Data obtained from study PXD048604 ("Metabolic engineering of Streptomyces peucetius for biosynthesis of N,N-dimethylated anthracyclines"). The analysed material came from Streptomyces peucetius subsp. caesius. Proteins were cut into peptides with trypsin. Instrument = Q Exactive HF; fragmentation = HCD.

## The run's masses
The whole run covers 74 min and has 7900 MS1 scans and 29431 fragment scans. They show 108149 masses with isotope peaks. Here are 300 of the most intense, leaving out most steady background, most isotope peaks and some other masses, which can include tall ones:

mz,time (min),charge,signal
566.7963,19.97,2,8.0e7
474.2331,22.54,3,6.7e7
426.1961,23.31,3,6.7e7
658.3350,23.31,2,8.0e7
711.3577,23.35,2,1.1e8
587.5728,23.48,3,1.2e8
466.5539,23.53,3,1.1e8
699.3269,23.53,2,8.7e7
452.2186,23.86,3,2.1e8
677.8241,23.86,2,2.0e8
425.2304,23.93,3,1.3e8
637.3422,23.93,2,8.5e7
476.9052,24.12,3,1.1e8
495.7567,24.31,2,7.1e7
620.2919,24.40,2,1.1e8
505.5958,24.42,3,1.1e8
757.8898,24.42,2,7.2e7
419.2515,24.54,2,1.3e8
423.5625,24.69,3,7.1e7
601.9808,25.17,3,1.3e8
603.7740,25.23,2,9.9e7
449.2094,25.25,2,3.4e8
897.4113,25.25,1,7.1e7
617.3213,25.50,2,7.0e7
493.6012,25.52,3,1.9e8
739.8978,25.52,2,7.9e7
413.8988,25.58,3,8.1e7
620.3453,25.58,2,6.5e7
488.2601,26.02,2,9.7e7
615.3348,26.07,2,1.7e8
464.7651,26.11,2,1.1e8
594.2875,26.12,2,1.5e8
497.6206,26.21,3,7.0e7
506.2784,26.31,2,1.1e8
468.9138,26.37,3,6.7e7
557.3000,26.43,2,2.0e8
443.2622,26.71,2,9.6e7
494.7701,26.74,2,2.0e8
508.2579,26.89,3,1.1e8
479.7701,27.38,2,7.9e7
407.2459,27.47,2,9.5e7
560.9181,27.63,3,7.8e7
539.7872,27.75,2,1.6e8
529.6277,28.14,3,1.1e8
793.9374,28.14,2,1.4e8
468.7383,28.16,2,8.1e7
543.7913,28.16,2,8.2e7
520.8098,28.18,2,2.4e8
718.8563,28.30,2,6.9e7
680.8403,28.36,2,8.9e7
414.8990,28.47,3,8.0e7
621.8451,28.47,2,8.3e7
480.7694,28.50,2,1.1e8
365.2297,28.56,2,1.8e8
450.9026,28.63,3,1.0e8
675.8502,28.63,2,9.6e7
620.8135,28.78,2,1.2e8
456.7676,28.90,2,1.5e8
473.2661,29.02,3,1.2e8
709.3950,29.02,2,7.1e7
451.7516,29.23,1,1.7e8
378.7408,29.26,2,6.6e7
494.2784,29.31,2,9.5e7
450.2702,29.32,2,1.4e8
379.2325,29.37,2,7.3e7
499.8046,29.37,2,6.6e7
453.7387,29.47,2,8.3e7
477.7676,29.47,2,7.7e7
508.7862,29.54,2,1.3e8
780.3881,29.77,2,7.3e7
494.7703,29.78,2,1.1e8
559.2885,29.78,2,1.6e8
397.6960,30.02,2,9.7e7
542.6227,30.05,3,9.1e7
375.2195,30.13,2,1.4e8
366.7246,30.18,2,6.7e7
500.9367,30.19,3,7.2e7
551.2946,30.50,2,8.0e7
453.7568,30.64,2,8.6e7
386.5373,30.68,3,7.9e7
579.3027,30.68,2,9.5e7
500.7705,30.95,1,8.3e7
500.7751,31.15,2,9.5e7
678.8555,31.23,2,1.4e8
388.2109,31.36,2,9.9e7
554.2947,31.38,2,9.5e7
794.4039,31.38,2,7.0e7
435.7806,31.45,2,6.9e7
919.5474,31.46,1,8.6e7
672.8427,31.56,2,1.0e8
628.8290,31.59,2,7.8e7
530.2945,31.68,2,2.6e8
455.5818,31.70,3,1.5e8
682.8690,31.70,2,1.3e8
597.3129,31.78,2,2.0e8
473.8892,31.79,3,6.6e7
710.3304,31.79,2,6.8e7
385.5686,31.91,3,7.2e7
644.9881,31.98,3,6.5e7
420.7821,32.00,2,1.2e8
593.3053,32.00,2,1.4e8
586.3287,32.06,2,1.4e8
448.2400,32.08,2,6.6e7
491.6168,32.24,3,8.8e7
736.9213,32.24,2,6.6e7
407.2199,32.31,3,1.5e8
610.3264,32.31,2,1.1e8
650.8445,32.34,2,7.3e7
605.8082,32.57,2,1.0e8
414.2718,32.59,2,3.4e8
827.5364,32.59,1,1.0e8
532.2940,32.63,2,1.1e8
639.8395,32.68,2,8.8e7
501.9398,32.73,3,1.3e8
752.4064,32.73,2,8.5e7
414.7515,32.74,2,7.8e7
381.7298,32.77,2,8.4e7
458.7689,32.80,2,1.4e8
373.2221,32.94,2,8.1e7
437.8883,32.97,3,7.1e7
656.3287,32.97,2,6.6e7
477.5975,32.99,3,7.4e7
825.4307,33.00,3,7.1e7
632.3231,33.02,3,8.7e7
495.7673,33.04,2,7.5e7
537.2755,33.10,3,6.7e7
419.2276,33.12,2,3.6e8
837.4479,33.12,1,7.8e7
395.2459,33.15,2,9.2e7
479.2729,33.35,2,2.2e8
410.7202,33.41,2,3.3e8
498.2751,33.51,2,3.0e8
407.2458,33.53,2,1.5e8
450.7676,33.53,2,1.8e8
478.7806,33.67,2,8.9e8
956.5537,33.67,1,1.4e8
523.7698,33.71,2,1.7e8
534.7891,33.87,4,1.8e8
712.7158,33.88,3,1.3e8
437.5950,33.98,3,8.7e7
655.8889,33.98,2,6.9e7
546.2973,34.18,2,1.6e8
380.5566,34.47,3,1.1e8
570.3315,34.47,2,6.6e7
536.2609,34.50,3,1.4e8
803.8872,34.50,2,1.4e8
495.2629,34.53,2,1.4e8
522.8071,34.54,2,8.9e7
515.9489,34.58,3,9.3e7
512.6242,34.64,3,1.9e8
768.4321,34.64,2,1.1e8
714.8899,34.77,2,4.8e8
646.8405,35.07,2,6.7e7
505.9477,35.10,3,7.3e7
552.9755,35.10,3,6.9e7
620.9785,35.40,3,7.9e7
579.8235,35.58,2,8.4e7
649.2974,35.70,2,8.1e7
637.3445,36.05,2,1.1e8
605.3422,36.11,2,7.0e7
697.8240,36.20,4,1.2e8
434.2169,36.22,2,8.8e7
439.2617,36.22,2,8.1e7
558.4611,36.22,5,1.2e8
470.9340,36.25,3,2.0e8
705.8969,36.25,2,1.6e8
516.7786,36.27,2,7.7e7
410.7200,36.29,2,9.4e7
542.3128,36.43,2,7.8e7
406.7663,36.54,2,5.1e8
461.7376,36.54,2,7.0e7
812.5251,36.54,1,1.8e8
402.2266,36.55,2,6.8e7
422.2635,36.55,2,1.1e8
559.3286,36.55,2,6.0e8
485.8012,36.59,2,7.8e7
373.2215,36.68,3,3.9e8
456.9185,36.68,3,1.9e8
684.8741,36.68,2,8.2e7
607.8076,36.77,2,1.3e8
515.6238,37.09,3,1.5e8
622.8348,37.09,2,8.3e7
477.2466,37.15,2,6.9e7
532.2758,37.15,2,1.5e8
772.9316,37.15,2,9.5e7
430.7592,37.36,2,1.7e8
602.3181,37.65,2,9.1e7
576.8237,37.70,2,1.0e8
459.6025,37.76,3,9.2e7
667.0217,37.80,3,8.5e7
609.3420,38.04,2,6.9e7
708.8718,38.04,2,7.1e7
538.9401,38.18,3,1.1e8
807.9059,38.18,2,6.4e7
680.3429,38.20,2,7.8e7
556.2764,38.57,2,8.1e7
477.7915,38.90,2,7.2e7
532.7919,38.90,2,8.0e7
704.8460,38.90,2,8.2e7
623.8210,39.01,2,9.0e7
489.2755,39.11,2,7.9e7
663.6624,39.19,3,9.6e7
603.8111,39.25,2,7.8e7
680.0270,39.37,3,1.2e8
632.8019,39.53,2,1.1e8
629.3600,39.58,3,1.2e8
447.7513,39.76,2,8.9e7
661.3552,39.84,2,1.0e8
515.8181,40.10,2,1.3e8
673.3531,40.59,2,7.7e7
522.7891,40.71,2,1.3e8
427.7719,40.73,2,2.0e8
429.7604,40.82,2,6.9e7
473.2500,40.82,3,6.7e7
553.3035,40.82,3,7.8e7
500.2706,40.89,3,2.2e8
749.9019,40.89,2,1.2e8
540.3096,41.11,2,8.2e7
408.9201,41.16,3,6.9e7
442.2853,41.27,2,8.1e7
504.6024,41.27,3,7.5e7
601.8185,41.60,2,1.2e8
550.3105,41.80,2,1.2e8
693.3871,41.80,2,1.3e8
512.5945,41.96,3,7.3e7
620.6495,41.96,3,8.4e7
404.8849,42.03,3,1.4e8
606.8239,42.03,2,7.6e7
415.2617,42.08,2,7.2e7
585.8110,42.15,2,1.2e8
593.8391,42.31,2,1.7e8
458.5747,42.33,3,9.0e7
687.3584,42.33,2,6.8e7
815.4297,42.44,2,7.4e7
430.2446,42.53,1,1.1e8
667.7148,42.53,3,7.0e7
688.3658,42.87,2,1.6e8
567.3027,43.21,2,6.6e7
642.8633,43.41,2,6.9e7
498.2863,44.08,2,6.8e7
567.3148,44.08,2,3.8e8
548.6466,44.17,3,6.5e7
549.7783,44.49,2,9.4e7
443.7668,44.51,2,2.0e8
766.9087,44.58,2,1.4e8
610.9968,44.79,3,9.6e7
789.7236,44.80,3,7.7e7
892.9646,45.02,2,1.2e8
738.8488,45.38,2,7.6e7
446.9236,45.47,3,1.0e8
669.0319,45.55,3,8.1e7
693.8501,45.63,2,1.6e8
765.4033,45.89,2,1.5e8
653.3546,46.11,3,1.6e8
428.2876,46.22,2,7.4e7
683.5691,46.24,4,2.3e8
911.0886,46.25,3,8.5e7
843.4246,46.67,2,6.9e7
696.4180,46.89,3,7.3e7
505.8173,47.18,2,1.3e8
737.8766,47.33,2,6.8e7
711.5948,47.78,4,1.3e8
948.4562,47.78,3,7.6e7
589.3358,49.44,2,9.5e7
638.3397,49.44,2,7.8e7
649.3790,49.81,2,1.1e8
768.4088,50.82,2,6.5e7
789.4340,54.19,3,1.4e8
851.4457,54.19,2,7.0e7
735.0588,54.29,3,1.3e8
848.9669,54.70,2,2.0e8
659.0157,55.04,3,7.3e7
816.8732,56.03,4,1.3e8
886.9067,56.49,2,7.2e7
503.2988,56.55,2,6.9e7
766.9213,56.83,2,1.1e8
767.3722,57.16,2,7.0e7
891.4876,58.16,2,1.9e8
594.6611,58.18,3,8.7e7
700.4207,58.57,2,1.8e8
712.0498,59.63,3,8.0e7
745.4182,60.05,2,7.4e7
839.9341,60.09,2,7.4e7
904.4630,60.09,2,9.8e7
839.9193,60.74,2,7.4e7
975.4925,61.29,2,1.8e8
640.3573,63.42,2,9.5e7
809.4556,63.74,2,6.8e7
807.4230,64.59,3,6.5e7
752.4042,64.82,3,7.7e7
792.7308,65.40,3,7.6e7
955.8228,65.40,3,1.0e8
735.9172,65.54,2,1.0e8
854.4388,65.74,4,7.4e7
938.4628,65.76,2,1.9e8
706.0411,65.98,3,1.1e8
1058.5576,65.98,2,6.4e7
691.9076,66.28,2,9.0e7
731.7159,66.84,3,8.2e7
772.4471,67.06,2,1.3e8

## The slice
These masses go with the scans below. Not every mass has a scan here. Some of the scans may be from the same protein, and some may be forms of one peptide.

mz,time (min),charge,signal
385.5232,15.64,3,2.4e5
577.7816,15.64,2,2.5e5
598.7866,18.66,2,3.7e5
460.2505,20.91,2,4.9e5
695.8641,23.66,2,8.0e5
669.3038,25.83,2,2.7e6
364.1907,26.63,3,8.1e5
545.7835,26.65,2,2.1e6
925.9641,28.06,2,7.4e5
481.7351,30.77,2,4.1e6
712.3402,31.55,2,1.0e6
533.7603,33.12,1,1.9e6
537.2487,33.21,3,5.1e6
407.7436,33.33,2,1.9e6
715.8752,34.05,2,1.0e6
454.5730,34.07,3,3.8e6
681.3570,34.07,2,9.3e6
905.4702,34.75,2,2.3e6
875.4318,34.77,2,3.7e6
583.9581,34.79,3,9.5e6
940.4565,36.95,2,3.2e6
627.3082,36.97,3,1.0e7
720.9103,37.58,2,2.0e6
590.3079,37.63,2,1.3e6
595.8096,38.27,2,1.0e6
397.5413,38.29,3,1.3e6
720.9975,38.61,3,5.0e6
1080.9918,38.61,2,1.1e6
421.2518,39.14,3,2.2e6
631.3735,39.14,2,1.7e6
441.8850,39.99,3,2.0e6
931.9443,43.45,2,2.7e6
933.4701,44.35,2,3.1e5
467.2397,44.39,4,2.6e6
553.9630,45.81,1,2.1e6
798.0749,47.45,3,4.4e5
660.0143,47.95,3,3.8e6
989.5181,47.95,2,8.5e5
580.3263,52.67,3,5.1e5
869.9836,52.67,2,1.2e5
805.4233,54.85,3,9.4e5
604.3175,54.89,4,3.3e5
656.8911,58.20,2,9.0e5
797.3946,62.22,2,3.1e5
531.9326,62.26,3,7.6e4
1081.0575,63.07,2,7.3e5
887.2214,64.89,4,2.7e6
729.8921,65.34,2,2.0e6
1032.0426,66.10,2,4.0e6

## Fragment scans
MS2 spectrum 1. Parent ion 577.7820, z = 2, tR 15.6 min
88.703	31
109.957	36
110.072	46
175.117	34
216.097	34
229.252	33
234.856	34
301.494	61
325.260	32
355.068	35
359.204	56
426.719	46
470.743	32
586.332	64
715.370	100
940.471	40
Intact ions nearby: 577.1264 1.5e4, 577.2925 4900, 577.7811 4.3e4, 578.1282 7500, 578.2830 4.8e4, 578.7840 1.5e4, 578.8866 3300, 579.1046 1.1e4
Peak labels:
175.117 y1 +R
359.204 y3 +PS
586.332 y5 +QV
715.370 y6 +E
426.719 y7++ +H
216.097 b2 +TN
110.072 H immonium
Top hit: TNSHEQVPSR 99%
Protein: M48 family metallopeptidase (OGH68_11715, A0ABY6I8A6)

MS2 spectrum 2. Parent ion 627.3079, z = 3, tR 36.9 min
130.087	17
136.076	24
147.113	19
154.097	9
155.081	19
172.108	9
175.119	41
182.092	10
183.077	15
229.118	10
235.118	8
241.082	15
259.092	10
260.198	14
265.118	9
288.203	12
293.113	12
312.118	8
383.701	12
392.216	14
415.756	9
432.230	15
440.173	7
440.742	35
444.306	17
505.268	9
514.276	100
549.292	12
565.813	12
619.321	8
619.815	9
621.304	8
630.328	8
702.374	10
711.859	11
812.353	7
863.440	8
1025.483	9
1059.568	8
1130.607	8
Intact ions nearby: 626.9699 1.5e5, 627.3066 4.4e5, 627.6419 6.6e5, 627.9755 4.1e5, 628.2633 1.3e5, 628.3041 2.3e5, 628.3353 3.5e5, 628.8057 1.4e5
Peak labels:
147.113 y1 +K
260.198 y2 +L
415.756 y7++
1059.568 y10 +GGD
1130.607 y11 +A
565.813 y11++
630.328 y12++ +E
711.859 y13++ +Y
130.087 y1-NH3
182.092 b2-H2O
183.077 b2-NH3
312.118 b3-NH3
440.173 b4-H2O
172.108 a2
621.304 prec-H2O+++
136.076 Y immonium
Top hit: QAEEYEAGGDLRDSVLK 90%
Protein: M48 family metallopeptidase (OGH68_11715, A0ABY6I8A6)

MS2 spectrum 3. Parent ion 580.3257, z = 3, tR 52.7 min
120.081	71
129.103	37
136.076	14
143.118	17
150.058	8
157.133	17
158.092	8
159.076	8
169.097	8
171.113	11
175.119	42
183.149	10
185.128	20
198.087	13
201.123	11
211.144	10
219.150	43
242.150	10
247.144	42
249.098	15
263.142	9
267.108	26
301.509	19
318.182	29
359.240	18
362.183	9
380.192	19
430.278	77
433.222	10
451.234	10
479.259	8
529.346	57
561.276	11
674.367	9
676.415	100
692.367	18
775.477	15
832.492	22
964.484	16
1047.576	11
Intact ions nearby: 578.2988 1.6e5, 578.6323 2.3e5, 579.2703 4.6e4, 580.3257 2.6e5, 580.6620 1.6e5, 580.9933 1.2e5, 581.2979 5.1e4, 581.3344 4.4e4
Peak labels:
175.119 y1 +R
359.240 y3 +AL
430.278 y4 +A
529.346 y5 +V
676.415 y6 +F
775.477 y7 +V
832.492 y8 +G
267.108 b2 +EH
380.192 b3 +L
451.234 b4 +A
692.367 b6 +QI
964.484 b10
158.092 y1-NH3
249.098 b2-H2O
362.183 b3-H2O
433.222 b4-H2O
561.276 b5-H2O
674.367 b6-H2O
143.118 int(IG-CO)
157.133 int(LA-CO)
159.076 int(GT)
171.113 int(IG)
185.128 int(LA)
219.150 int(VF-CO)
242.150 int(QI)
247.144 int(VF)
318.182 int(FVA)
120.081 F immonium
Top hit: EHLAQIGGTGVFVAALR 99%
Protein: Porphobilinogen deaminase (hemC, A0ABY6ID46)

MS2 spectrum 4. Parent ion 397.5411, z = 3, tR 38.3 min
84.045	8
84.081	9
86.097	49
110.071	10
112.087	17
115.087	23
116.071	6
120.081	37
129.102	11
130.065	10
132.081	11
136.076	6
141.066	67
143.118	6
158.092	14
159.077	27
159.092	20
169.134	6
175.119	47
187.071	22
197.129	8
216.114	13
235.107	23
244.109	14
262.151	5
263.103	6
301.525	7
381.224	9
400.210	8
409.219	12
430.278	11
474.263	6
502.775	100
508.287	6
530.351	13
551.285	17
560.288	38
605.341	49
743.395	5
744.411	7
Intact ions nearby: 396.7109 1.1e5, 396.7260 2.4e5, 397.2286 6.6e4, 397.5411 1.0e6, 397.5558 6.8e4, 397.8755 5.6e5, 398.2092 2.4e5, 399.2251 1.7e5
Peak labels:
175.119 y1 +R
262.151 y2 +S
409.219 y3 +F
508.287 y4 +V
605.341 y5 +P
381.224 y6++ +R
474.263 y7++ +W
502.775 y8++ +G
560.288 y9++ +D
187.071 b2 +AD
158.092 y1-NH3
744.411 y6-NH3
551.285 y9-H2O++
159.077 a2
169.134 int(PV-CO)
197.129 int(PV)
216.114 int(GW-CO)
235.107 int(FS)
244.109 int(GW)
400.210 int(GWR)
112.087 R-NH3 immonium
120.081 F immonium
159.092 W immonium
Top hit: ADGWRPVFSR 99%
Protein: Alpha/beta hydrolase (OGH68_15795, A0ABY6IHQ8)

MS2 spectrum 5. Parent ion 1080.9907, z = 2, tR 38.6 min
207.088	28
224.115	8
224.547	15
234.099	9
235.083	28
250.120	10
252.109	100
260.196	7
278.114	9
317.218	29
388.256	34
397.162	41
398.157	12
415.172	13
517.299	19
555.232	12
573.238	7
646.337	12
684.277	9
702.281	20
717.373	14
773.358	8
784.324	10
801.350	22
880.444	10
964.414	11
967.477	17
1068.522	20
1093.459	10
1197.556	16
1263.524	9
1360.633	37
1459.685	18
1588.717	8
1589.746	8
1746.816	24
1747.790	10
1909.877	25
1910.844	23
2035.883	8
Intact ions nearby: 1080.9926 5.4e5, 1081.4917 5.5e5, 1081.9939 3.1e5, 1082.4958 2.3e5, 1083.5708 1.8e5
Peak labels:
260.196 y2 +IK
317.218 y3 +G
388.256 y4 +A
517.299 y5 +E
646.337 y6 +E
717.373 y7 +A
880.444 y8 +Y
967.477 y9 +S
1068.522 y10 +T
1197.556 y11 +E
1360.633 y12 +Y
1459.685 y13 +V
1588.717 y14 +E
1746.816 y16 +GT
1909.877 y17 +Y
252.109 b2 +HN
415.172 b3 +Y
573.238 b5 +GT
702.281 b6 +E
801.350 b7 +V
964.414 b8 +Y
1093.459 b9 +E
234.099 b2-H2O
235.083 b2-NH3
397.162 b3-H2O
555.232 b5-H2O
684.277 b6-H2O
784.324 b7-NH3
1263.524 b11-H2O
224.115 a2
773.358 a7
250.120 int(NY-CO)
278.114 int(NY)
Top hit: HNYGTEVYETSYAEEAGIK 98%
Protein: Peptide chain release factor 2 (prfB, A0ABY6I5Y6)

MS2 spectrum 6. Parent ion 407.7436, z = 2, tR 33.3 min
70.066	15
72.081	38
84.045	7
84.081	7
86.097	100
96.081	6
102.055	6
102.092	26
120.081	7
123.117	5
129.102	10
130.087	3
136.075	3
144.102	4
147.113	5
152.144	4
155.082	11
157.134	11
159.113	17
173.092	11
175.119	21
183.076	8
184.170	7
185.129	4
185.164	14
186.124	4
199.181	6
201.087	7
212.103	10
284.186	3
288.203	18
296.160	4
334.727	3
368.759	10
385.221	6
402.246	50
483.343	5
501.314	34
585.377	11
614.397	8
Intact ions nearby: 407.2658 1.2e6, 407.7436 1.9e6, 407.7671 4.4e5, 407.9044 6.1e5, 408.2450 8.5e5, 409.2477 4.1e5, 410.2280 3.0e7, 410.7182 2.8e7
Peak labels:
175.119 y1 +R
288.203 y2 +I
402.246 y3 +N
501.314 y4 +V
614.397 y5 +L
201.087 b2 +EA
385.221 y3-NH3
183.076 b2-H2O
296.160 b3-H2O
102.055 a1
173.092 a2
157.134 int(AL-CO)
185.129 int(AL)
72.081 V immonium
84.045 E-H2O immonium
86.097 L/I immonium
Top hit: EALVNIR 99%
Protein: Peptide chain release factor 2 (prfB, A0ABY6I5Y6)

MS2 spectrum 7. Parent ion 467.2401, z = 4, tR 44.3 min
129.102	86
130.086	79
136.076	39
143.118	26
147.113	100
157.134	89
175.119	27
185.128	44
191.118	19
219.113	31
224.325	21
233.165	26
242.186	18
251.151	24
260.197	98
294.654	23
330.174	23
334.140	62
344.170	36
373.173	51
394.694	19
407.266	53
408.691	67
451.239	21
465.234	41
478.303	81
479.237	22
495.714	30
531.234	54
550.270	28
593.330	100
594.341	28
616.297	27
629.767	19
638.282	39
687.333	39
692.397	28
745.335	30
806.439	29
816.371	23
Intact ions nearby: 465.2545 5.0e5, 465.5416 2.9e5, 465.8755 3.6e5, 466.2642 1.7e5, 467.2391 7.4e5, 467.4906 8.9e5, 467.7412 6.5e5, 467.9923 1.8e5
Peak labels:
147.113 y1 +K
260.197 y2 +L
407.266 y3 +F
478.303 y4 +A
593.330 y5 +D
692.397 y6 +V
806.439 y7 +N
185.128 b2 +IA
550.270 b6
465.234 b9++ +LHE
129.102 y1-H2O
130.086 y1-NH3
242.186 y2-H2O
157.134 a2
191.118 int(AF-CO)
219.113 int(AF)
251.151 int(HL)
334.140 int(DAF)
Top hit: IAGGNHLHEMNVDAFLK 99%
Protein: M48 family metallopeptidase (OGH68_11715, A0ABY6I8A6)

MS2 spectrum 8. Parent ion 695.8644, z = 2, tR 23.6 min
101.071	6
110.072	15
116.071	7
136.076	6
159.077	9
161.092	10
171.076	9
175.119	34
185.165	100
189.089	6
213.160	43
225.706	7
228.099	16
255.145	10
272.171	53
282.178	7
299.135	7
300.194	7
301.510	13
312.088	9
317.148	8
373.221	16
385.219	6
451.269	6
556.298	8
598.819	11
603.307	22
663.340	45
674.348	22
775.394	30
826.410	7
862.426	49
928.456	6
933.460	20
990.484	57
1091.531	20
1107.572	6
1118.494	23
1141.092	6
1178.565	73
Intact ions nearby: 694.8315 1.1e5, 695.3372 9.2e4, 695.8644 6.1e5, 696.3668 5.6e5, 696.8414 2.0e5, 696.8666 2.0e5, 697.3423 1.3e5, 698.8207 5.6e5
Peak labels:
175.119 y1 +R
272.171 y2 +P
373.221 y3 +T
603.307 y5 +TE
674.348 y6 +A
775.394 y7 +T
862.426 y8 +S
933.460 y9 +A
990.484 y10 +G
1091.531 y11 +T
1178.565 y12 +S
213.160 b2 +LV
300.194 b3 +S
255.145 y2-NH3
282.178 b3-H2O
185.165 a2
159.077 int(TG)
161.092 int(ST-CO)
171.076 int(ST-H2O)
189.089 int(ST)
317.148 int(STGA)
Top hit: LVSTGASTATETPR 99%

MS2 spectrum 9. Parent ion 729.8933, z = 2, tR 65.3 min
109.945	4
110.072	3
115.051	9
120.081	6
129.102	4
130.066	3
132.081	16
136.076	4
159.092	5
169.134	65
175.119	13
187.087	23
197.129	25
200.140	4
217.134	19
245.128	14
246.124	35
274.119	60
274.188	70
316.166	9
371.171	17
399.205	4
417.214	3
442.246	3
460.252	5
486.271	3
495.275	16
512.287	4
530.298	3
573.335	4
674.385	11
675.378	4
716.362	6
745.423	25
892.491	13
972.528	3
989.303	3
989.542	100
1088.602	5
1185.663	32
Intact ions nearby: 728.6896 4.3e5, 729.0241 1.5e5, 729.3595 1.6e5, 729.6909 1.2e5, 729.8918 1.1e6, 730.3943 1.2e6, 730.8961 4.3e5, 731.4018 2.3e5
Peak labels:
175.119 y1 +R
274.188 y2 +V
460.252 y4 +AD
573.335 y5 +L
674.385 y6 +T
745.423 y7 +A
892.491 y8 +F
989.542 y9 +P
495.275 y9++
1088.602 y10 +V
1185.663 y11 +P
274.119 b2 +SW
371.171 b3 +P
442.246 y4-H2O
486.271 y9-H2O++
246.124 a2
169.134 int(PV-CO)
197.129 int(PV)
217.134 int(PF-CO)
245.128 int(PF)
316.166 int(PFA)
417.214 int(PFAT)
512.287 int(PVPFA)
530.298 int(PFATL)
120.081 F immonium
159.092 W immonium
Top hit: SWPVPFATLADVR 99%
Protein: Alpha/beta hydrolase (OGH68_15795, A0ABY6IHQ8)

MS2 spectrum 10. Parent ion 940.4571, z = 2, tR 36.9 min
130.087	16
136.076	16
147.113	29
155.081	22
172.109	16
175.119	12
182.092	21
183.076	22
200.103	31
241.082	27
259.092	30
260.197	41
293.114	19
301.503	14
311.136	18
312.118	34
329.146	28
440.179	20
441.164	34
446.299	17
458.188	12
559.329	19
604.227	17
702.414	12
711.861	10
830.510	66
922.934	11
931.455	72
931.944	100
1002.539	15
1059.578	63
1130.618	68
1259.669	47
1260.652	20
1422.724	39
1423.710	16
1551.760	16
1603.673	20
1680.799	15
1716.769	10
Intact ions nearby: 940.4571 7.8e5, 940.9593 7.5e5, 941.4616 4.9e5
The same neutral mass as scan 2, in a different charge state and at about the same time. Recurring here: scan 2's y1, y2, y10, y11 and y13++.
Peak labels:
147.113 y1 +K
260.197 y2 +L
446.299 y4 +SV
830.510 y7 +LRD
1059.578 y10 +GGD
1130.618 y11 +A
1259.669 y12 +E
1422.724 y13 +Y
711.861 y13++
1551.760 y14 +E
1680.799 y15 +E
200.103 b2 +QA
329.146 b3 +E
458.188 b4 +E
130.087 y1-NH3
182.092 b2-H2O
183.076 b2-NH3
311.136 b3-H2O
312.118 b3-NH3
440.179 b4-H2O
441.164 b4-NH3
604.227 b5-NH3
1603.673 b15-NH3
1716.769 b16-NH3
172.109 a2
931.455 prec-H2O++
931.944 prec-NH3++
241.082 int(EE-H2O)
259.092 int(EE)
293.114 int(EY)
136.076 Y immonium
Top hit: QAEEYEAGGDLRDSVLK 99%
Protein: M48 family metallopeptidase (OGH68_11715, A0ABY6I8A6)

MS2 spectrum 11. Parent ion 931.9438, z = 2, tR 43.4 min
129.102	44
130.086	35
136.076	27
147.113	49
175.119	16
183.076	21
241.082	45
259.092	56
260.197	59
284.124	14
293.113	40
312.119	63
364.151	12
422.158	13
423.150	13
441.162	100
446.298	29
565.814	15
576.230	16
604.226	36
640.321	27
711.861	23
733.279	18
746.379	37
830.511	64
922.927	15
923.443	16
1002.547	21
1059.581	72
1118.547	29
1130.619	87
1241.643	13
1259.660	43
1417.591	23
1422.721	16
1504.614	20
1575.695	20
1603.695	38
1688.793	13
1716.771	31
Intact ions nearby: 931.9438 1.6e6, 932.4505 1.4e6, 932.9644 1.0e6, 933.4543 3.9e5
Relative to scan 10, this peptide measures about 17.03 Da lighter. Recurring here: that scan's y2, y4, y7, y10, y11, y12, y13 and y13++. Moved by the same mass: scan 10's b2 to 183.076, b3 to 312.119, b4 to 441.162.
Peak labels:
147.113 y1 +K
260.197 y2 +L
446.298 y4 +SV
830.511 y7 +LRD
1059.581 y10 +GGD
1130.619 y11 +A
565.814 y11++
1259.660 y12 +E
1422.721 y13 +Y
711.861 y13++
183.076 b2 +[-17.0265]-QA
312.119 b3 +E
441.162 b4 +E
604.226 b5 +Y
1417.591 b13
1504.614 b14 +S
1603.695 b15 +V
1716.771 b16 +L
129.102 y1-H2O
130.086 y1-NH3
1241.643 y12-H2O
423.150 b4-H2O
284.124 a3
576.230 a5
1575.695 a15
241.082 int(EE-H2O)
259.092 int(EE)
293.113 int(EY)
364.151 int(YEA)
422.158 int(EEY)
136.076 Y immonium
Top hit: [-17.0265]-QAEEYEAGGDLRDSVLK 99%
Protein: M48 family metallopeptidase (OGH68_11715, A0ABY6I8A6)

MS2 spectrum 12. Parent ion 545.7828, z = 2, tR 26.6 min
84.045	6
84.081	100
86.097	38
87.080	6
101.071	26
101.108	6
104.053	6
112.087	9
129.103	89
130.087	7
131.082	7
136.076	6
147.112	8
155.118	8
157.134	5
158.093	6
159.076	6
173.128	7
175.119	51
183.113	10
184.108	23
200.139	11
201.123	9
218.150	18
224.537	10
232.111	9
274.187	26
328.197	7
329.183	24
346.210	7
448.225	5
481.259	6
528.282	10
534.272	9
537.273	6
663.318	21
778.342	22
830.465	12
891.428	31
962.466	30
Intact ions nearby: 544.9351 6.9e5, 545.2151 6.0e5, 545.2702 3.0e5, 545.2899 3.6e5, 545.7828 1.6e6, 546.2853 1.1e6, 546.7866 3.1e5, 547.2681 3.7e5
Peak labels:
175.119 y1 +R
274.187 y2 +V
534.272 y4 +ME
663.318 y5 +E
778.342 y6 +D
891.428 y7 +L
962.466 y8 +A
200.139 b2 +KA
158.093 y1-NH3
183.113 b2-NH3
101.108 a1
537.273 prec-NH3++
84.045 E-H2O immonium
84.081 K-NH3 immonium
86.097 L/I immonium
104.053 M immonium
112.087 R-NH3 immonium
Top hit: KALDEMEVR 99%
Protein: Peptide chain release factor 2 (prfB, A0ABY6I5Y6)

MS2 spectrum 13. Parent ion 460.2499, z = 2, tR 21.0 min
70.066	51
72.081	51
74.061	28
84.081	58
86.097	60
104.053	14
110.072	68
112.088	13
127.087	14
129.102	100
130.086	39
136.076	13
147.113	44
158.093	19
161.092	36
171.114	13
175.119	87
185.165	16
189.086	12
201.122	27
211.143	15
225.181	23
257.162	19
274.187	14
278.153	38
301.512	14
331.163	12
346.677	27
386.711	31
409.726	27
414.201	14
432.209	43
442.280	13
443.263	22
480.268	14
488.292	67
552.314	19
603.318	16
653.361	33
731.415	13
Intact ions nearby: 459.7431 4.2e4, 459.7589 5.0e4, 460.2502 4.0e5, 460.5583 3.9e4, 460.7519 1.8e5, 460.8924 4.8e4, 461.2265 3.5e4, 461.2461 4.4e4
Peak labels:
147.113 y1 +K
278.153 y2 +M
488.292 y4 +PL
603.318 y5 +D
731.415 y6 +K
409.726 y7++ +S
189.086 b2 +TS
432.209 b4 +KD
129.102 y1-H2O
130.086 y1-NH3
414.201 b4-H2O
74.061 a1
161.092 a2
211.143 int(PL)
331.163 int(SKD)
70.066 P immonium
84.081 K-NH3 immonium
86.097 L/I immonium
104.053 M immonium
Top hit: TSKDPLMK 99%
Protein: M48 family metallopeptidase (OGH68_11715, A0ABY6I8A6)

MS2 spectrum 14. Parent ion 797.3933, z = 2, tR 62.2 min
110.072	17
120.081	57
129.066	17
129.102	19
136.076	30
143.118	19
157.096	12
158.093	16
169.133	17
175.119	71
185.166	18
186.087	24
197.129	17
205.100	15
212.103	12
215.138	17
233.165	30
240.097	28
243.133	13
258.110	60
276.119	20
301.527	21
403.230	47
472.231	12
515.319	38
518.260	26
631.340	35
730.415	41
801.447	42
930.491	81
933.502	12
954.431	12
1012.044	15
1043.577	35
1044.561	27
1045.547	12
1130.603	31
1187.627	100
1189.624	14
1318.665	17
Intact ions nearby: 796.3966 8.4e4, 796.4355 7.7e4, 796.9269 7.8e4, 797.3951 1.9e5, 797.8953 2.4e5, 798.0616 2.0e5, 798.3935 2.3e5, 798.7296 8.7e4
Peak labels:
175.119 y1 +R
403.230 y3 +LD
518.260 y4 +D
631.340 y5 +L
730.415 y6 +V
801.447 y7 +A
930.491 y8 +E
1043.577 y9 +I
1130.603 y10 +S
1187.627 y11 +G
1318.665 y12 +M
276.119 b3 +SST
158.093 y1-NH3
258.110 b3-H2O
215.138 int(IE-CO)
243.133 int(IE)
Top hit: SSTMGSIEAVLDLDR 99%
Protein: Peptide chain release factor 2 (prfB, A0ABY6I5Y6)

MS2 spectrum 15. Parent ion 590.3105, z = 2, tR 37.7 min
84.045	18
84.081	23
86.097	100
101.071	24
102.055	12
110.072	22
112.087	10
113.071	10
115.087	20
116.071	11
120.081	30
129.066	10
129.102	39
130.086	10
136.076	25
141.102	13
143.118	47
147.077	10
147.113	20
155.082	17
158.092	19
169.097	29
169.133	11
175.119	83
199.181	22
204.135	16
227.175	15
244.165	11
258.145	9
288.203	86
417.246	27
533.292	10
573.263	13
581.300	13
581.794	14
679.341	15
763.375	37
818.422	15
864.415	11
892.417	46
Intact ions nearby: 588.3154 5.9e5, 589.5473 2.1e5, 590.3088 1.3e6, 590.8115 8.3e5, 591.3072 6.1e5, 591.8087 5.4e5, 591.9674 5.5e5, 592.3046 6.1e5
Peak labels:
175.119 y1 +R
288.203 y2 +L
417.246 y3 +E
679.341 y5 +FD
763.375 b7
892.417 b8 +E
158.092 y1-NH3
818.422 y6-NH3
147.077 a2
581.300 prec-H2O++
581.794 prec-NH3++
258.145 int(SGL)
84.045 E-H2O immonium
86.097 L/I immonium
102.055 E immonium
112.087 R-NH3 immonium
120.081 F immonium
Top hit: SSGLRFDELR 90%

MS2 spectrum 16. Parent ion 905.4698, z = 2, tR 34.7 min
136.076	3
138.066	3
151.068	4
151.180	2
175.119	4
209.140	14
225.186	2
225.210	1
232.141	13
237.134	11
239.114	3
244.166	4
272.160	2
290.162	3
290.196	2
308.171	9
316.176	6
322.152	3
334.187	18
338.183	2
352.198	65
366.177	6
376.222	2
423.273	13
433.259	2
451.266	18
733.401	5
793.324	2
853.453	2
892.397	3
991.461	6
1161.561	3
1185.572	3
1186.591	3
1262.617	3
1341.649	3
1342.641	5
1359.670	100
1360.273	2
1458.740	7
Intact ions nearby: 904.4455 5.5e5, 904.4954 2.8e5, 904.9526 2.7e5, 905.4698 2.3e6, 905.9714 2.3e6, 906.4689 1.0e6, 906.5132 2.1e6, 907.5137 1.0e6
Peak labels:
175.119 y1 +R
793.324 y6
892.397 y7 +V
991.461 y8 +V
1161.561 y10 +GI
1262.617 y11 +T
1359.670 y12 +P
1458.740 y13 +V
352.198 b3 +ITH
451.266 b4 +V
1341.649 y12-H2O
1342.641 y12-NH3
334.187 b3-H2O
433.259 b4-H2O
423.273 a4
209.140 int(HV-CO)
237.134 int(HV)
239.114 int(TH)
272.160 int(TGI)
338.183 int(THV)
Top hit: ITHVPTGIVVSC[+57.0215]QNER 50%; alternatively LTHVPTGIVVSC[+57.0215]QNER 50%
I/L variants: identical fragment masses.
Protein: Peptide chain release factor 2 (prfB, A0ABY6I5Y6)

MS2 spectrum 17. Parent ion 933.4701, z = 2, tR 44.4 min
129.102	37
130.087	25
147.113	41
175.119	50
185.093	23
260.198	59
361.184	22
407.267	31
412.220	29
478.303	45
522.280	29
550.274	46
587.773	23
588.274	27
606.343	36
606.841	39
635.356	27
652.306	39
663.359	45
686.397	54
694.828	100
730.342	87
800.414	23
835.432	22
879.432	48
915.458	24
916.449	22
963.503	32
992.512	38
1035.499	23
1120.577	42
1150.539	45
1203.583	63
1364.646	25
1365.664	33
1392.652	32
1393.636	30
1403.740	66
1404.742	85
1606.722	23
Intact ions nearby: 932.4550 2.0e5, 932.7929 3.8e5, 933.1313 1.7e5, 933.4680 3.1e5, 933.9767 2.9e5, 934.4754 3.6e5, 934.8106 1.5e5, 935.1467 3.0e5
The same neutral mass as scan 7, at another charge and at about the same time. The peaks in common include scan 7's b6, y1, y2, y3 and y4.
Peak labels:
147.113 y1 +K
260.198 y2 +L
407.267 y3 +F
478.303 y4 +A
1203.583 y10
550.274 b6
663.359 b7 +L
800.414 b8 +H
587.773 b11++ +EMN
694.828 b13++ +VD
730.342 b14++ +A
129.102 y1-H2O
130.087 y1-NH3
522.280 a6
588.274 b11++ 13C
Top hit: IAGGNHLHEMNVDAFLK 99%
Protein: M48 family metallopeptidase (OGH68_11715, A0ABY6I8A6)
Probable second peptide in the scan: RSEIFTTAEDNQPSVQIQVYQGER, 3+, precursor 932.46. Ions: y1 175.119, y3 361.184, y5 652.306, b7 835.432, y7 879.432, y8 992.512, y9 1120.577, b10 1150.539

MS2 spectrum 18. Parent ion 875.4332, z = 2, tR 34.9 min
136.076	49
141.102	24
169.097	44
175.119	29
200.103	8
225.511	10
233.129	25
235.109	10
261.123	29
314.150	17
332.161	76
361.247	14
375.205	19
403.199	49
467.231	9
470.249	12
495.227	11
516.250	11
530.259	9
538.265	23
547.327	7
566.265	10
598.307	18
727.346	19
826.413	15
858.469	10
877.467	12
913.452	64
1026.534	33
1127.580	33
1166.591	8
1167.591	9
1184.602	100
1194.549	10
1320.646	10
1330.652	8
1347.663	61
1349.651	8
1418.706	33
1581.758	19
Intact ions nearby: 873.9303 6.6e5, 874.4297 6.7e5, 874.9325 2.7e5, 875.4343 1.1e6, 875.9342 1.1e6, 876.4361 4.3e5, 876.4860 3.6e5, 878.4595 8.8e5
Peak labels:
175.119 y1 +R
470.249 y4 +GTH
598.307 y5 +Q
727.346 y6 +E
826.413 y7 +V
913.452 y8 +S
1026.534 y9 +L
1127.580 y10 +T
1184.602 y11 +G
1347.663 y12 +Y
1418.706 y13 +A
1581.758 y14 +Y
169.097 b2 +AP
332.161 b3 +Y
403.199 b4 +A
566.265 b5 +Y
1166.591 y11-H2O
1167.591 y11-NH3
1330.652 y12-NH3
314.150 b3-H2O
141.102 a2
375.205 a4
538.265 a5
233.129 int(PY-CO)
235.109 int(YA)
261.123 int(PY)
495.227 int(PYAY)
136.076 Y immonium
Top hit: APYAYGTLSVEQGTHR 99%
Protein: Peptide chain release factor 2 (prfB, A0ABY6I5Y6)

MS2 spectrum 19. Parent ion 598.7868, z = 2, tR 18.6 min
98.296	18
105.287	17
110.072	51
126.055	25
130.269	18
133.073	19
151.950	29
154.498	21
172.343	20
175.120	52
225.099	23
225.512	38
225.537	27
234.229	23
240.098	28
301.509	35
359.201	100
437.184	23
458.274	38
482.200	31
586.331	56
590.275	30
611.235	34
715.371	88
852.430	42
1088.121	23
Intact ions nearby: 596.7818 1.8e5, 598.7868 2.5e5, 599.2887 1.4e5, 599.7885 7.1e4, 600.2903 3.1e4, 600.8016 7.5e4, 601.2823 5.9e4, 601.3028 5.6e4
Compared with scan 1, the neutral mass is about 42.01 Da heavier. Shared peaks include scan 1's y1, y3, y5 and y6.
Peak labels:
175.120 y1 +R
359.201 y3 +PS
458.274 y4 +V
586.331 y5 +Q
715.371 y6 +E
852.430 y7 +H
482.200 b4
611.235 b5 +E
240.098 b2-H2O
590.275 prec-NH3++
225.099 int(SH)
110.072 H immonium
Top hit: [+42.0106]-TNSHEQVPSR 99%
Protein: M48 family metallopeptidase (OGH68_11715, A0ABY6I8A6)

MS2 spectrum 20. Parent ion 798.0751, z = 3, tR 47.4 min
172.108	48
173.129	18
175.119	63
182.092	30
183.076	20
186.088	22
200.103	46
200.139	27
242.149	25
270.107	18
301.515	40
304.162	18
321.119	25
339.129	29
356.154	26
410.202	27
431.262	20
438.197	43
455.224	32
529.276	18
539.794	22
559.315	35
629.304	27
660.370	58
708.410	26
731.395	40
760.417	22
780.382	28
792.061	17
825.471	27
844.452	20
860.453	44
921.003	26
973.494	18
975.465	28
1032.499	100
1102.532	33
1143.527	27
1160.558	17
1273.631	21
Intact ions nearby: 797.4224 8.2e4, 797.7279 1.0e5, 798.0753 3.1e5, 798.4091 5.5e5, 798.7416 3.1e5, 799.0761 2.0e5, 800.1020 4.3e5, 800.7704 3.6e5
Peak labels: no ion series assigned
Top hit: no confident match

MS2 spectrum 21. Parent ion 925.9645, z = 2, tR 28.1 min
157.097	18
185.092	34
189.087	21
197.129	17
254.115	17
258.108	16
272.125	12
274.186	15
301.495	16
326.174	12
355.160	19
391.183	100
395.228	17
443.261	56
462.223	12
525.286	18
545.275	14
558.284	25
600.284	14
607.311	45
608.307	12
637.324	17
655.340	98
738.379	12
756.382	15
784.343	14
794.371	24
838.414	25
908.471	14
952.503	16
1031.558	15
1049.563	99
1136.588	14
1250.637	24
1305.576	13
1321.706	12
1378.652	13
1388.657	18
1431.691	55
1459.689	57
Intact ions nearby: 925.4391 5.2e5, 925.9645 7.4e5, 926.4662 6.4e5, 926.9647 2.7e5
Peak labels:
443.261 y5
558.284 y6 +N[+0.9840]
655.340 y7 +P
756.382 y8 +T
952.503 y10 +PV
1049.563 y11 +P
525.286 y11++
1136.588 y12 +S
1250.637 y14 +GG
738.379 y8-H2O
838.414 y9-NH3
1031.558 y11-H2O
197.129 b2-H2O
326.174 b3-H2O
784.343 b9-H2O
157.097 int(SP-CO)
185.092 int(SP)
258.108 int(EGA)
395.228 int(PPVT)
607.311 int(PPVTPN[+0.9840])
Top hit: ITEEGAGGSPPVTPN[+0.9840]GPAAK 90%

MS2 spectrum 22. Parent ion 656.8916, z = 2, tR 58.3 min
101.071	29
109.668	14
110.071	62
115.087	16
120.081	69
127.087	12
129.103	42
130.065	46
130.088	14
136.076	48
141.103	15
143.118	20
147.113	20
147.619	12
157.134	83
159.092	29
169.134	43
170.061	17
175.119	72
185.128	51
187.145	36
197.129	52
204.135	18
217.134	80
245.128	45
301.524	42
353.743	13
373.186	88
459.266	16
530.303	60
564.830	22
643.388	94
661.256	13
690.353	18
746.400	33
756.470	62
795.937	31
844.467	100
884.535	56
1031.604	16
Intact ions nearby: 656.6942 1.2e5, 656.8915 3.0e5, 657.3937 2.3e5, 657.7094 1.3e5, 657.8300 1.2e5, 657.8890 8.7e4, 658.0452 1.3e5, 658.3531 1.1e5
Peak labels:
175.119 y1 +R
459.266 y4 +VQG
530.303 y5 +A
643.388 y6 +L
756.470 y7 +I
884.535 y8 +Q
1031.604 y9 +F
564.830 y10++ +P
185.128 b2 +LA
157.134 a2
373.186 int(PFQ)
101.071 Q immonium
120.081 F immonium
Top hit: LAPFQILAVQGR 99%
Protein: Polynucleotide kinase-phosphatase (OGH68_28850, A0ABY6IDL2)

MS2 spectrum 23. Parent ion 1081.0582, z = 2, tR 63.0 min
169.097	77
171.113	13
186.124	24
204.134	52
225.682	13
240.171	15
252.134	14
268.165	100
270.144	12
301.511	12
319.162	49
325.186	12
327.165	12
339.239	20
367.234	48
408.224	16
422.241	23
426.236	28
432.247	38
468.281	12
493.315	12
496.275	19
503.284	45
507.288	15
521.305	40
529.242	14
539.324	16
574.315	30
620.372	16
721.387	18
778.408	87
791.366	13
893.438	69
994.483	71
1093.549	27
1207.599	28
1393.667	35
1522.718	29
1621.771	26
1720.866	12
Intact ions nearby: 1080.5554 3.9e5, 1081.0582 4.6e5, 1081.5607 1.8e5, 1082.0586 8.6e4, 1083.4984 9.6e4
Peak labels:
204.134 y2 +GK
319.162 y3 +D
432.247 y4 +L
503.284 y5 +A
574.315 y6 +A
721.387 y7 +F
778.408 y8 +G
893.438 y9 +N[+0.9840]
994.483 y10 +T
1093.549 y11 +V
1207.599 y12 +N
1393.667 y13 +W
1522.718 y14 +E
1621.771 y15 +V
1720.866 y16 +V
171.113 b2 +IG
539.324 b6
186.124 y2-H2O
422.241 b5-H2O
521.305 b6-H2O
620.372 b7-H2O
169.097 int(PA)
252.134 int(TPA-H2O)
268.165 int(PAV)
270.144 int(TPA)
327.165 int(GTPA)
367.234 int(PAVV)
496.275 int(PAVVE)
529.242 int(VEWN)
Top hit: IGTPAVVEWNVTN[+0.9840]GFAALDGK via the M+1 peak 90%

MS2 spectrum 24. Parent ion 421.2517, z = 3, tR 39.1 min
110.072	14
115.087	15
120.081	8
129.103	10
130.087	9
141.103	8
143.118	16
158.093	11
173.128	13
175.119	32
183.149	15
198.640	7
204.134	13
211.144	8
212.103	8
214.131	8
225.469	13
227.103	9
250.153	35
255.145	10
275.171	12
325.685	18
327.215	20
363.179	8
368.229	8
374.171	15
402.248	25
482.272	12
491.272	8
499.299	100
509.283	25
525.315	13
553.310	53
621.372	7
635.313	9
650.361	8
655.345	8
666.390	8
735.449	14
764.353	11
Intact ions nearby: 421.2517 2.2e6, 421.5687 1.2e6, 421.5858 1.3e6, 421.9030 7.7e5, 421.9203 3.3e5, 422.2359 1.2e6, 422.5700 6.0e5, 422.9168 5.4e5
Peak labels:
175.119 y1 +R
402.248 y4 +GGL
499.299 y5 +P
250.153 y5++
214.131 b2 +GR
327.215 b3 +L
553.310 b5 +PE
650.361 b6 +P
325.685 b6++
158.093 y1-NH3
482.272 y5-NH3
525.315 a5
183.149 int(LP-CO)
211.144 int(LP)
212.103 int(PGG)
227.103 int(PE)
Top hit: GRLPEPLPGGLR 99%

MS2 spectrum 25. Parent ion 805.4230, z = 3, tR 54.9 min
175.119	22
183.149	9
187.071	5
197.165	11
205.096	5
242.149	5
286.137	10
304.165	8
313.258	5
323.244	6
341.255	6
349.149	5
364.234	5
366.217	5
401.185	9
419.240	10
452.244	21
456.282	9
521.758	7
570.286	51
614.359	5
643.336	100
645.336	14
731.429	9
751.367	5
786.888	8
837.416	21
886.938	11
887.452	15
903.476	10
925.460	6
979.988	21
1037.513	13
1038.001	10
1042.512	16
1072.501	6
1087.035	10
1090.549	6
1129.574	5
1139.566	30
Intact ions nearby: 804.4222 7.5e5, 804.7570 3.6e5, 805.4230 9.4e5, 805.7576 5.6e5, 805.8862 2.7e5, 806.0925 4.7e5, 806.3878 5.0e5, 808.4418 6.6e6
Peak labels:
175.119 y1 +R
731.429 y5
366.217 y5++
903.476 y7 +GD
452.244 y7++
643.336 y11++
751.367 y13++ +TD
786.888 y14++ +A
837.416 y15++ +T
886.938 y16++ +V
979.988 y17++ +W
1037.513 y18++ +D
1087.035 y19++ +V
341.255 b3 +KIV
456.282 b4 +D
1129.574 b10
1072.501 y9-NH3
323.244 b3-H2O
313.258 a3
Top hit: KIVDWVTATDPVADGDRTWLR 99%
Probable second peptide in the scan: GELGDPPGGWPEPFR, 2+, precursor 805.89. Ions: b2 187.071, y3 419.240, y5 645.336, y9 1042.512, y10 1139.566

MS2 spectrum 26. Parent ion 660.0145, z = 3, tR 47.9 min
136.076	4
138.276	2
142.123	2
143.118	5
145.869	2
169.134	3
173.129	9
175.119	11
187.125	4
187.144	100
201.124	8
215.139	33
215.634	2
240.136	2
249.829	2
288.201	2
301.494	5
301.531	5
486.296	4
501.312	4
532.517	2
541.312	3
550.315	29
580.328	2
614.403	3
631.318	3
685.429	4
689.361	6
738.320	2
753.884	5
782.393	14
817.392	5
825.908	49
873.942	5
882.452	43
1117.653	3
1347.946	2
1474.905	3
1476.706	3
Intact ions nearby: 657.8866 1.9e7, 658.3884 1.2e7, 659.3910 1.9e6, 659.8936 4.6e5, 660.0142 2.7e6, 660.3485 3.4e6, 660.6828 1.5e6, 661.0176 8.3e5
Against scan 6, this peptide measures about 1163.55 Da heavier. The peaks in common include that scan's y1, y2, y4 and y5.
Peak labels:
175.119 y1 +R
288.201 y2 +I
501.312 y4 +VN
614.403 y5 +L
550.315 y9++
689.361 y11++ +YD
753.884 y12++ +E
782.393 y13++ +G
825.908 y14++ +S
882.452 y15++ +L
215.139 b2 +TL
541.312 y9-H2O++
817.392 y14-NH3++
873.942 y15-NH3++
187.144 a2
173.129 int(LS-CO)
201.124 int(LS)
136.076 Y immonium
Top hit: TLLSGEYDEREALVNIR 99%
Protein: Peptide chain release factor 2 (prfB, A0ABY6I5Y6)

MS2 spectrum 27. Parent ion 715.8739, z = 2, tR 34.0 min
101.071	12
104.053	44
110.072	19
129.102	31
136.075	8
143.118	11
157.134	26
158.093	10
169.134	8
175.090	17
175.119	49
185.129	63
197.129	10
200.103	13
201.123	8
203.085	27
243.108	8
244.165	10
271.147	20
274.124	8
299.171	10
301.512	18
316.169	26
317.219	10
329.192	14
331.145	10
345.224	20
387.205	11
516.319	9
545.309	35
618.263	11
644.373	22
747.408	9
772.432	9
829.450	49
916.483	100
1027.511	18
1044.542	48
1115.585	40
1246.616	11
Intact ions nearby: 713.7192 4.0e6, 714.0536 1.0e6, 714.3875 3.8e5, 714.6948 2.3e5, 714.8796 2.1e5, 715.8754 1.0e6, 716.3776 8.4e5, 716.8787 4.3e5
Peak labels:
175.119 y1 +R
345.224 y3 +AV
545.309 y5 +AE
644.373 y6 +V
772.432 y7 +Q
829.450 y8 +G
916.483 y9 +S
1044.542 y10 +Q
1115.585 y11 +A
1246.616 y12 +M
185.129 b2 +LA
316.169 b3 +M
387.205 b4 +A
158.093 y1-NH3
1027.511 y10-NH3
157.134 a2
175.090 int(AM-CO)
200.103 int(AQ)
203.085 int(AM)
274.124 int(AMA)
299.171 int(QVA)
331.145 int(MAQ)
101.071 Q immonium
104.053 M immonium
Top hit: LAMAQSGQVAEAVR 99%
Protein: Porphobilinogen deaminase (hemC, A0ABY6ID46)

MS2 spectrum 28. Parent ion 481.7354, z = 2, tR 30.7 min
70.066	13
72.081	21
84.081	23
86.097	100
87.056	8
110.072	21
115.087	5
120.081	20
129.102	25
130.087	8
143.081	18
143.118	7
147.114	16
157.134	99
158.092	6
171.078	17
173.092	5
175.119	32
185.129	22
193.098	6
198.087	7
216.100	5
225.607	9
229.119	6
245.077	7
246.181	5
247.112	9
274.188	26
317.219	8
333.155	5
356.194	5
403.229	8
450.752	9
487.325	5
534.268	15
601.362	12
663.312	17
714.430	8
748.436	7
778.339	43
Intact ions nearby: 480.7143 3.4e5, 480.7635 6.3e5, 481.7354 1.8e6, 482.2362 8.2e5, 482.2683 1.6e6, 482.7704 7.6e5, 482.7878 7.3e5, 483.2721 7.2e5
Compared with scan 12, the neutral mass is about 128.09 Da lighter. Recurring here: scan 12's y1, y2, y4, y5 and y6.
Peak labels:
175.119 y1 +R
274.188 y2 +V
403.229 y3 +E
534.268 y4 +M
663.312 y5 +E
778.339 y6 +D
185.129 b2 +AL
158.092 y1-NH3
157.134 a2
229.119 int(LD)
245.077 int(DE)
72.081 V immonium
86.097 L/I immonium
Top hit: ALDEMEVR 99%
Protein: Peptide chain release factor 2 (prfB, A0ABY6I5Y6)

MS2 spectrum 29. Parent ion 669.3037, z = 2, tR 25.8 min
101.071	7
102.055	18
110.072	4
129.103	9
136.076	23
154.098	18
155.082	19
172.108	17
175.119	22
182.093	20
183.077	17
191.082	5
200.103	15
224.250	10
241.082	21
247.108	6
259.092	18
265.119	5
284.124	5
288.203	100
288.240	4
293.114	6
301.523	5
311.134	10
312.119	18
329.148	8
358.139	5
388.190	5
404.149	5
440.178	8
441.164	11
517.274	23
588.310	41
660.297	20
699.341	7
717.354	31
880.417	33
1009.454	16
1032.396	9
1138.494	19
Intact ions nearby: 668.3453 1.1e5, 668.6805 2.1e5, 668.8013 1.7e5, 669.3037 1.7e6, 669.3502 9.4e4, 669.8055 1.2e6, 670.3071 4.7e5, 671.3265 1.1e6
Against scan 10, the neutral mass is about 542.31 Da lighter. Recurring here: that scan's b2 and b3. Shifted by that mass: that scan's y7 to 288.203 (y2 here), y10 to 517.274 (y5 here), y11 to 588.310 (y6 here), y12 to 717.354 (y7 here), y13 to 880.417 (y8 here).
Peak labels:
175.119 y1 +R
288.203 y2 +L
517.274 y5 +GGD
588.310 y6 +A
717.354 y7 +E
880.417 y8 +Y
1009.454 y9 +E
1138.494 y10 +E
200.103 b2 +QA
329.148 b3 +E
699.341 y7-H2O
182.093 b2-H2O
183.077 b2-NH3
311.134 b3-H2O
312.119 b3-NH3
440.178 b4-H2O
441.164 b4-NH3
1032.396 b10-H2O
101.071 a1
172.108 a2
660.297 prec-H2O++
241.082 int(EE-H2O)
259.092 int(EE)
265.119 int(EY-CO)
293.114 int(EY)
102.055 E immonium
136.076 Y immonium
Top hit: QAEEYEAGGDLR 99%
Protein: M48 family metallopeptidase (OGH68_11715, A0ABY6I8A6)

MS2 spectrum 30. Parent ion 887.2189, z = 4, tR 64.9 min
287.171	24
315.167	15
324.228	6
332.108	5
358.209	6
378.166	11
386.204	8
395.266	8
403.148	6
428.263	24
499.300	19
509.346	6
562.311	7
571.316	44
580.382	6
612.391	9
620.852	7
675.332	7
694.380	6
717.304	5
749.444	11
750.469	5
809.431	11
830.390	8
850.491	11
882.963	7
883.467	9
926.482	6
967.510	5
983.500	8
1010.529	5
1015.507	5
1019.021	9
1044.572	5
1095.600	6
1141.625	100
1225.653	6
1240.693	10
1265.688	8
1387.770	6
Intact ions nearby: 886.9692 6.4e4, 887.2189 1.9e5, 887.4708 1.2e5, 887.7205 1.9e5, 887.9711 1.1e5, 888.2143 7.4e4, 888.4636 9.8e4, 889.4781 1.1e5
Peak labels:
428.263 y4
499.300 y5 +A
612.391 y6 +L
749.444 y7 +H
850.491 y8 +T
1044.572 y10 +GH
1141.625 y11 +P
571.316 y11++
1240.693 y12 +V
620.852 y12++
1387.770 y13 +F
694.380 y13++
809.431 y15++ +TE
882.963 y16++ +F
926.482 y17++ +S
983.500 y18++ +N
1019.021 y19++ +A
1265.688 y24++
315.167 b4
386.204 b5 +A
717.304 b8 +SED
830.390 b9 +I
1015.507 b11 +GK
1225.653 b13 +PI
562.311 y11-H2O++
287.171 a4
358.209 a5
324.228 int(PII)
332.108 int(SED)
378.166 int(FTE)
395.266 int(PIIA)
403.148 int(ASED)
883.467 y16++ 13C
Top hit: ASGVASEDIGKPIIAVANSFTEFVPGHTHLAPVGR via the M+1 peak 98%

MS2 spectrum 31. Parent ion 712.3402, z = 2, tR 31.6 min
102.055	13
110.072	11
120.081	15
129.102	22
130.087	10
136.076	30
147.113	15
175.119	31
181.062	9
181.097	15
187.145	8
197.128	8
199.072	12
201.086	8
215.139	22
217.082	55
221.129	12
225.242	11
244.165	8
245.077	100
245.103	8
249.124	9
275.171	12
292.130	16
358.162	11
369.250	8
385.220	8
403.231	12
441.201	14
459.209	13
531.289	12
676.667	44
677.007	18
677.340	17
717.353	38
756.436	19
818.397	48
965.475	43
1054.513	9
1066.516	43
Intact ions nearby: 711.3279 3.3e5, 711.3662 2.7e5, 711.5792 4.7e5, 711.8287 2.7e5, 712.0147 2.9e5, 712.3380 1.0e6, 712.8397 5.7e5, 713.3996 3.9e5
Peak labels:
147.113 y1 +K
275.171 y3 +GA
403.231 y4 +Q
531.289 y5 +Q
717.353 y7 +GE
818.397 y8 +T
965.475 y9 +F
1066.516 y10 +T
245.077 b2 +DE
358.162 b3 +I
459.209 b4 +T
129.102 y1-H2O
130.087 y1-NH3
385.220 y4-H2O
441.201 b4-H2O
217.082 a2
187.145 int(IT-CO)
197.128 int(IT-H2O)
215.139 int(IT)
221.129 int(TF-CO)
249.124 int(TF)
102.055 E immonium
120.081 F immonium
Top hit: DEITFTGEQQGAK 99%

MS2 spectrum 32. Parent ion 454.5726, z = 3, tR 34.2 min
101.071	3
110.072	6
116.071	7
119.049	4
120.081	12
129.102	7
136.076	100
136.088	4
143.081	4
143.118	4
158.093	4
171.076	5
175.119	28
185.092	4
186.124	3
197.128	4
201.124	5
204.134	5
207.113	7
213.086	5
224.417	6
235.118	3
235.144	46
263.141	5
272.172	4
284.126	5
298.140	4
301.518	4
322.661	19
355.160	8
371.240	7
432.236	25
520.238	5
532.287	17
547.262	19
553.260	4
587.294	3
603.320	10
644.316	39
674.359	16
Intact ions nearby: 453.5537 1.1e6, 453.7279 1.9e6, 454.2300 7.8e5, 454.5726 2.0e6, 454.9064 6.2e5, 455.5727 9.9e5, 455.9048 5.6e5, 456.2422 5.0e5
Peak labels:
175.119 y1 +R
532.287 y5
603.320 y6 +A
674.359 y7 +A
158.093 y1-NH3
171.076 b2-H2O
Top hit: STAESLVAAGNSVR 90%

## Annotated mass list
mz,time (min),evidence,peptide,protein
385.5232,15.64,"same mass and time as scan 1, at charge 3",TNSHEQVPSR,M48 family metallopeptidase (A0ABY6I8A6)
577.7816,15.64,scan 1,TNSHEQVPSR,M48 family metallopeptidase (A0ABY6I8A6)
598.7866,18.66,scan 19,[+42.0106]-TNSHEQVPSR,M48 family metallopeptidase (A0ABY6I8A6)
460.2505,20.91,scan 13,TSKDPLMK,M48 family metallopeptidase (A0ABY6I8A6)
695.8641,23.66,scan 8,LVSTGASTATETPR,-
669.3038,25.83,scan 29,QAEEYEAGGDLR,M48 family metallopeptidase (A0ABY6I8A6)
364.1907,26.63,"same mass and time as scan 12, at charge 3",KALDEMEVR,prfB
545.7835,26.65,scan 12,KALDEMEVR,prfB
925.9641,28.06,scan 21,ITEEGAGGSPPVTPN[+0.9840]GPAAK,-
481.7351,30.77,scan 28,ALDEMEVR,prfB
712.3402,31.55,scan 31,DEITFTGEQQGAK,-
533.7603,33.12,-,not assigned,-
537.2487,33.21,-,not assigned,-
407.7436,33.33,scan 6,EALVNIR,prfB
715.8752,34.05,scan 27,LAMAQSGQVAEAVR,hemC
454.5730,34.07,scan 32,STAESLVAAGNSVR,-
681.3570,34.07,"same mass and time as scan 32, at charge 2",STAESLVAAGNSVR,-
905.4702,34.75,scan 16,ITHVPTGIVVSC[+57.0215]QNER (I or L uncertain),prfB
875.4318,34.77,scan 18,APYAYGTLSVEQGTHR,prfB
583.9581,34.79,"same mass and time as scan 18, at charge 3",APYAYGTLSVEQGTHR,prfB
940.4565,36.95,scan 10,QAEEYEAGGDLRDSVLK,M48 family metallopeptidase (A0ABY6I8A6)
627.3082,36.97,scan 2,QAEEYEAGGDLRDSVLK,M48 family metallopeptidase (A0ABY6I8A6)
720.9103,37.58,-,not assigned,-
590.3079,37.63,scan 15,SSGLRFDELR,-
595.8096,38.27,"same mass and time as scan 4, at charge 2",ADGWRPVFSR,Alpha/beta hydrolase (A0ABY6IHQ8)
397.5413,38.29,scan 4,ADGWRPVFSR,Alpha/beta hydrolase (A0ABY6IHQ8)
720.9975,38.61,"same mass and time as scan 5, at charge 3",HNYGTEVYETSYAEEAGIK,prfB
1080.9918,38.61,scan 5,HNYGTEVYETSYAEEAGIK,prfB
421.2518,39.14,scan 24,GRLPEPLPGGLR,-
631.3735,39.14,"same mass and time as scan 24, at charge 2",GRLPEPLPGGLR,-
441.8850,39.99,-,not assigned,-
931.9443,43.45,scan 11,[-17.0265]-QAEEYEAGGDLRDSVLK,M48 family metallopeptidase (A0ABY6I8A6)
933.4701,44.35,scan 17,IAGGNHLHEMNVDAFLK,M48 family metallopeptidase (A0ABY6I8A6)
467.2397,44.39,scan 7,IAGGNHLHEMNVDAFLK,M48 family metallopeptidase (A0ABY6I8A6)
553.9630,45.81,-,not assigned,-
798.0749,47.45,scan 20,not assigned,-
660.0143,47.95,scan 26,TLLSGEYDEREALVNIR,prfB
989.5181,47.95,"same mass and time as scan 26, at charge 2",TLLSGEYDEREALVNIR,prfB
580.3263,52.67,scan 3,EHLAQIGGTGVFVAALR,hemC
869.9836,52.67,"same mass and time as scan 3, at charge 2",EHLAQIGGTGVFVAALR,hemC
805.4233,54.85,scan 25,KIVDWVTATDPVADGDRTWLR,-
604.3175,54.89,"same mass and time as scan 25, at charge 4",KIVDWVTATDPVADGDRTWLR,-
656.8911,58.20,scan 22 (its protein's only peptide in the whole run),LAPFQILAVQGR,Polynucleotide kinase-phosphatase (A0ABY6IDL2) (rests on one peptide)
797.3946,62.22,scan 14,SSTMGSIEAVLDLDR,prfB
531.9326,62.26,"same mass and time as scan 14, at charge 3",SSTMGSIEAVLDLDR,prfB
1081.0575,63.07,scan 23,IGTPAVVEWNVTN[+0.9840]GFAALDGK via the M+1 peak,-
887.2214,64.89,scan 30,ASGVASEDIGKPIIAVANSFTEFVPGHTHLAPVGR via the M+1 peak,-
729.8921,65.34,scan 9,SWPVPFATLADVR,Alpha/beta hydrolase (A0ABY6IHQ8)
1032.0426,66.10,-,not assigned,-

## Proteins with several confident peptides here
- Scans 1, 2, 7, 10, 11, 13, 17, 19 and 29: 5 peptides of M48 family metallopeptidase (OGH68_11715, A0ABY6I8A6). These scans cover residues 2-11, 212-245 and 309-316 of its 366 residues.
- Scans 3 and 27: 2 peptides of Porphobilinogen deaminase (hemC, A0ABY6ID46). These scans cover residues 15-28 and 49-65 of its 319 residues.
- Scans 4 and 9: 2 peptides of Alpha/beta hydrolase (OGH68_15795, A0ABY6IHQ8). These scans cover residues 152-164 and 193-202 of its 287 residues.
- Scans 5, 6, 12, 14, 16, 18, 26 and 28: 8 peptides of Peptide chain release factor 2 (prfB, A0ABY6I5Y6). These scans cover residues 14-28, 107-132, 158-176, 184-199 and 262-277 of its 368 residues.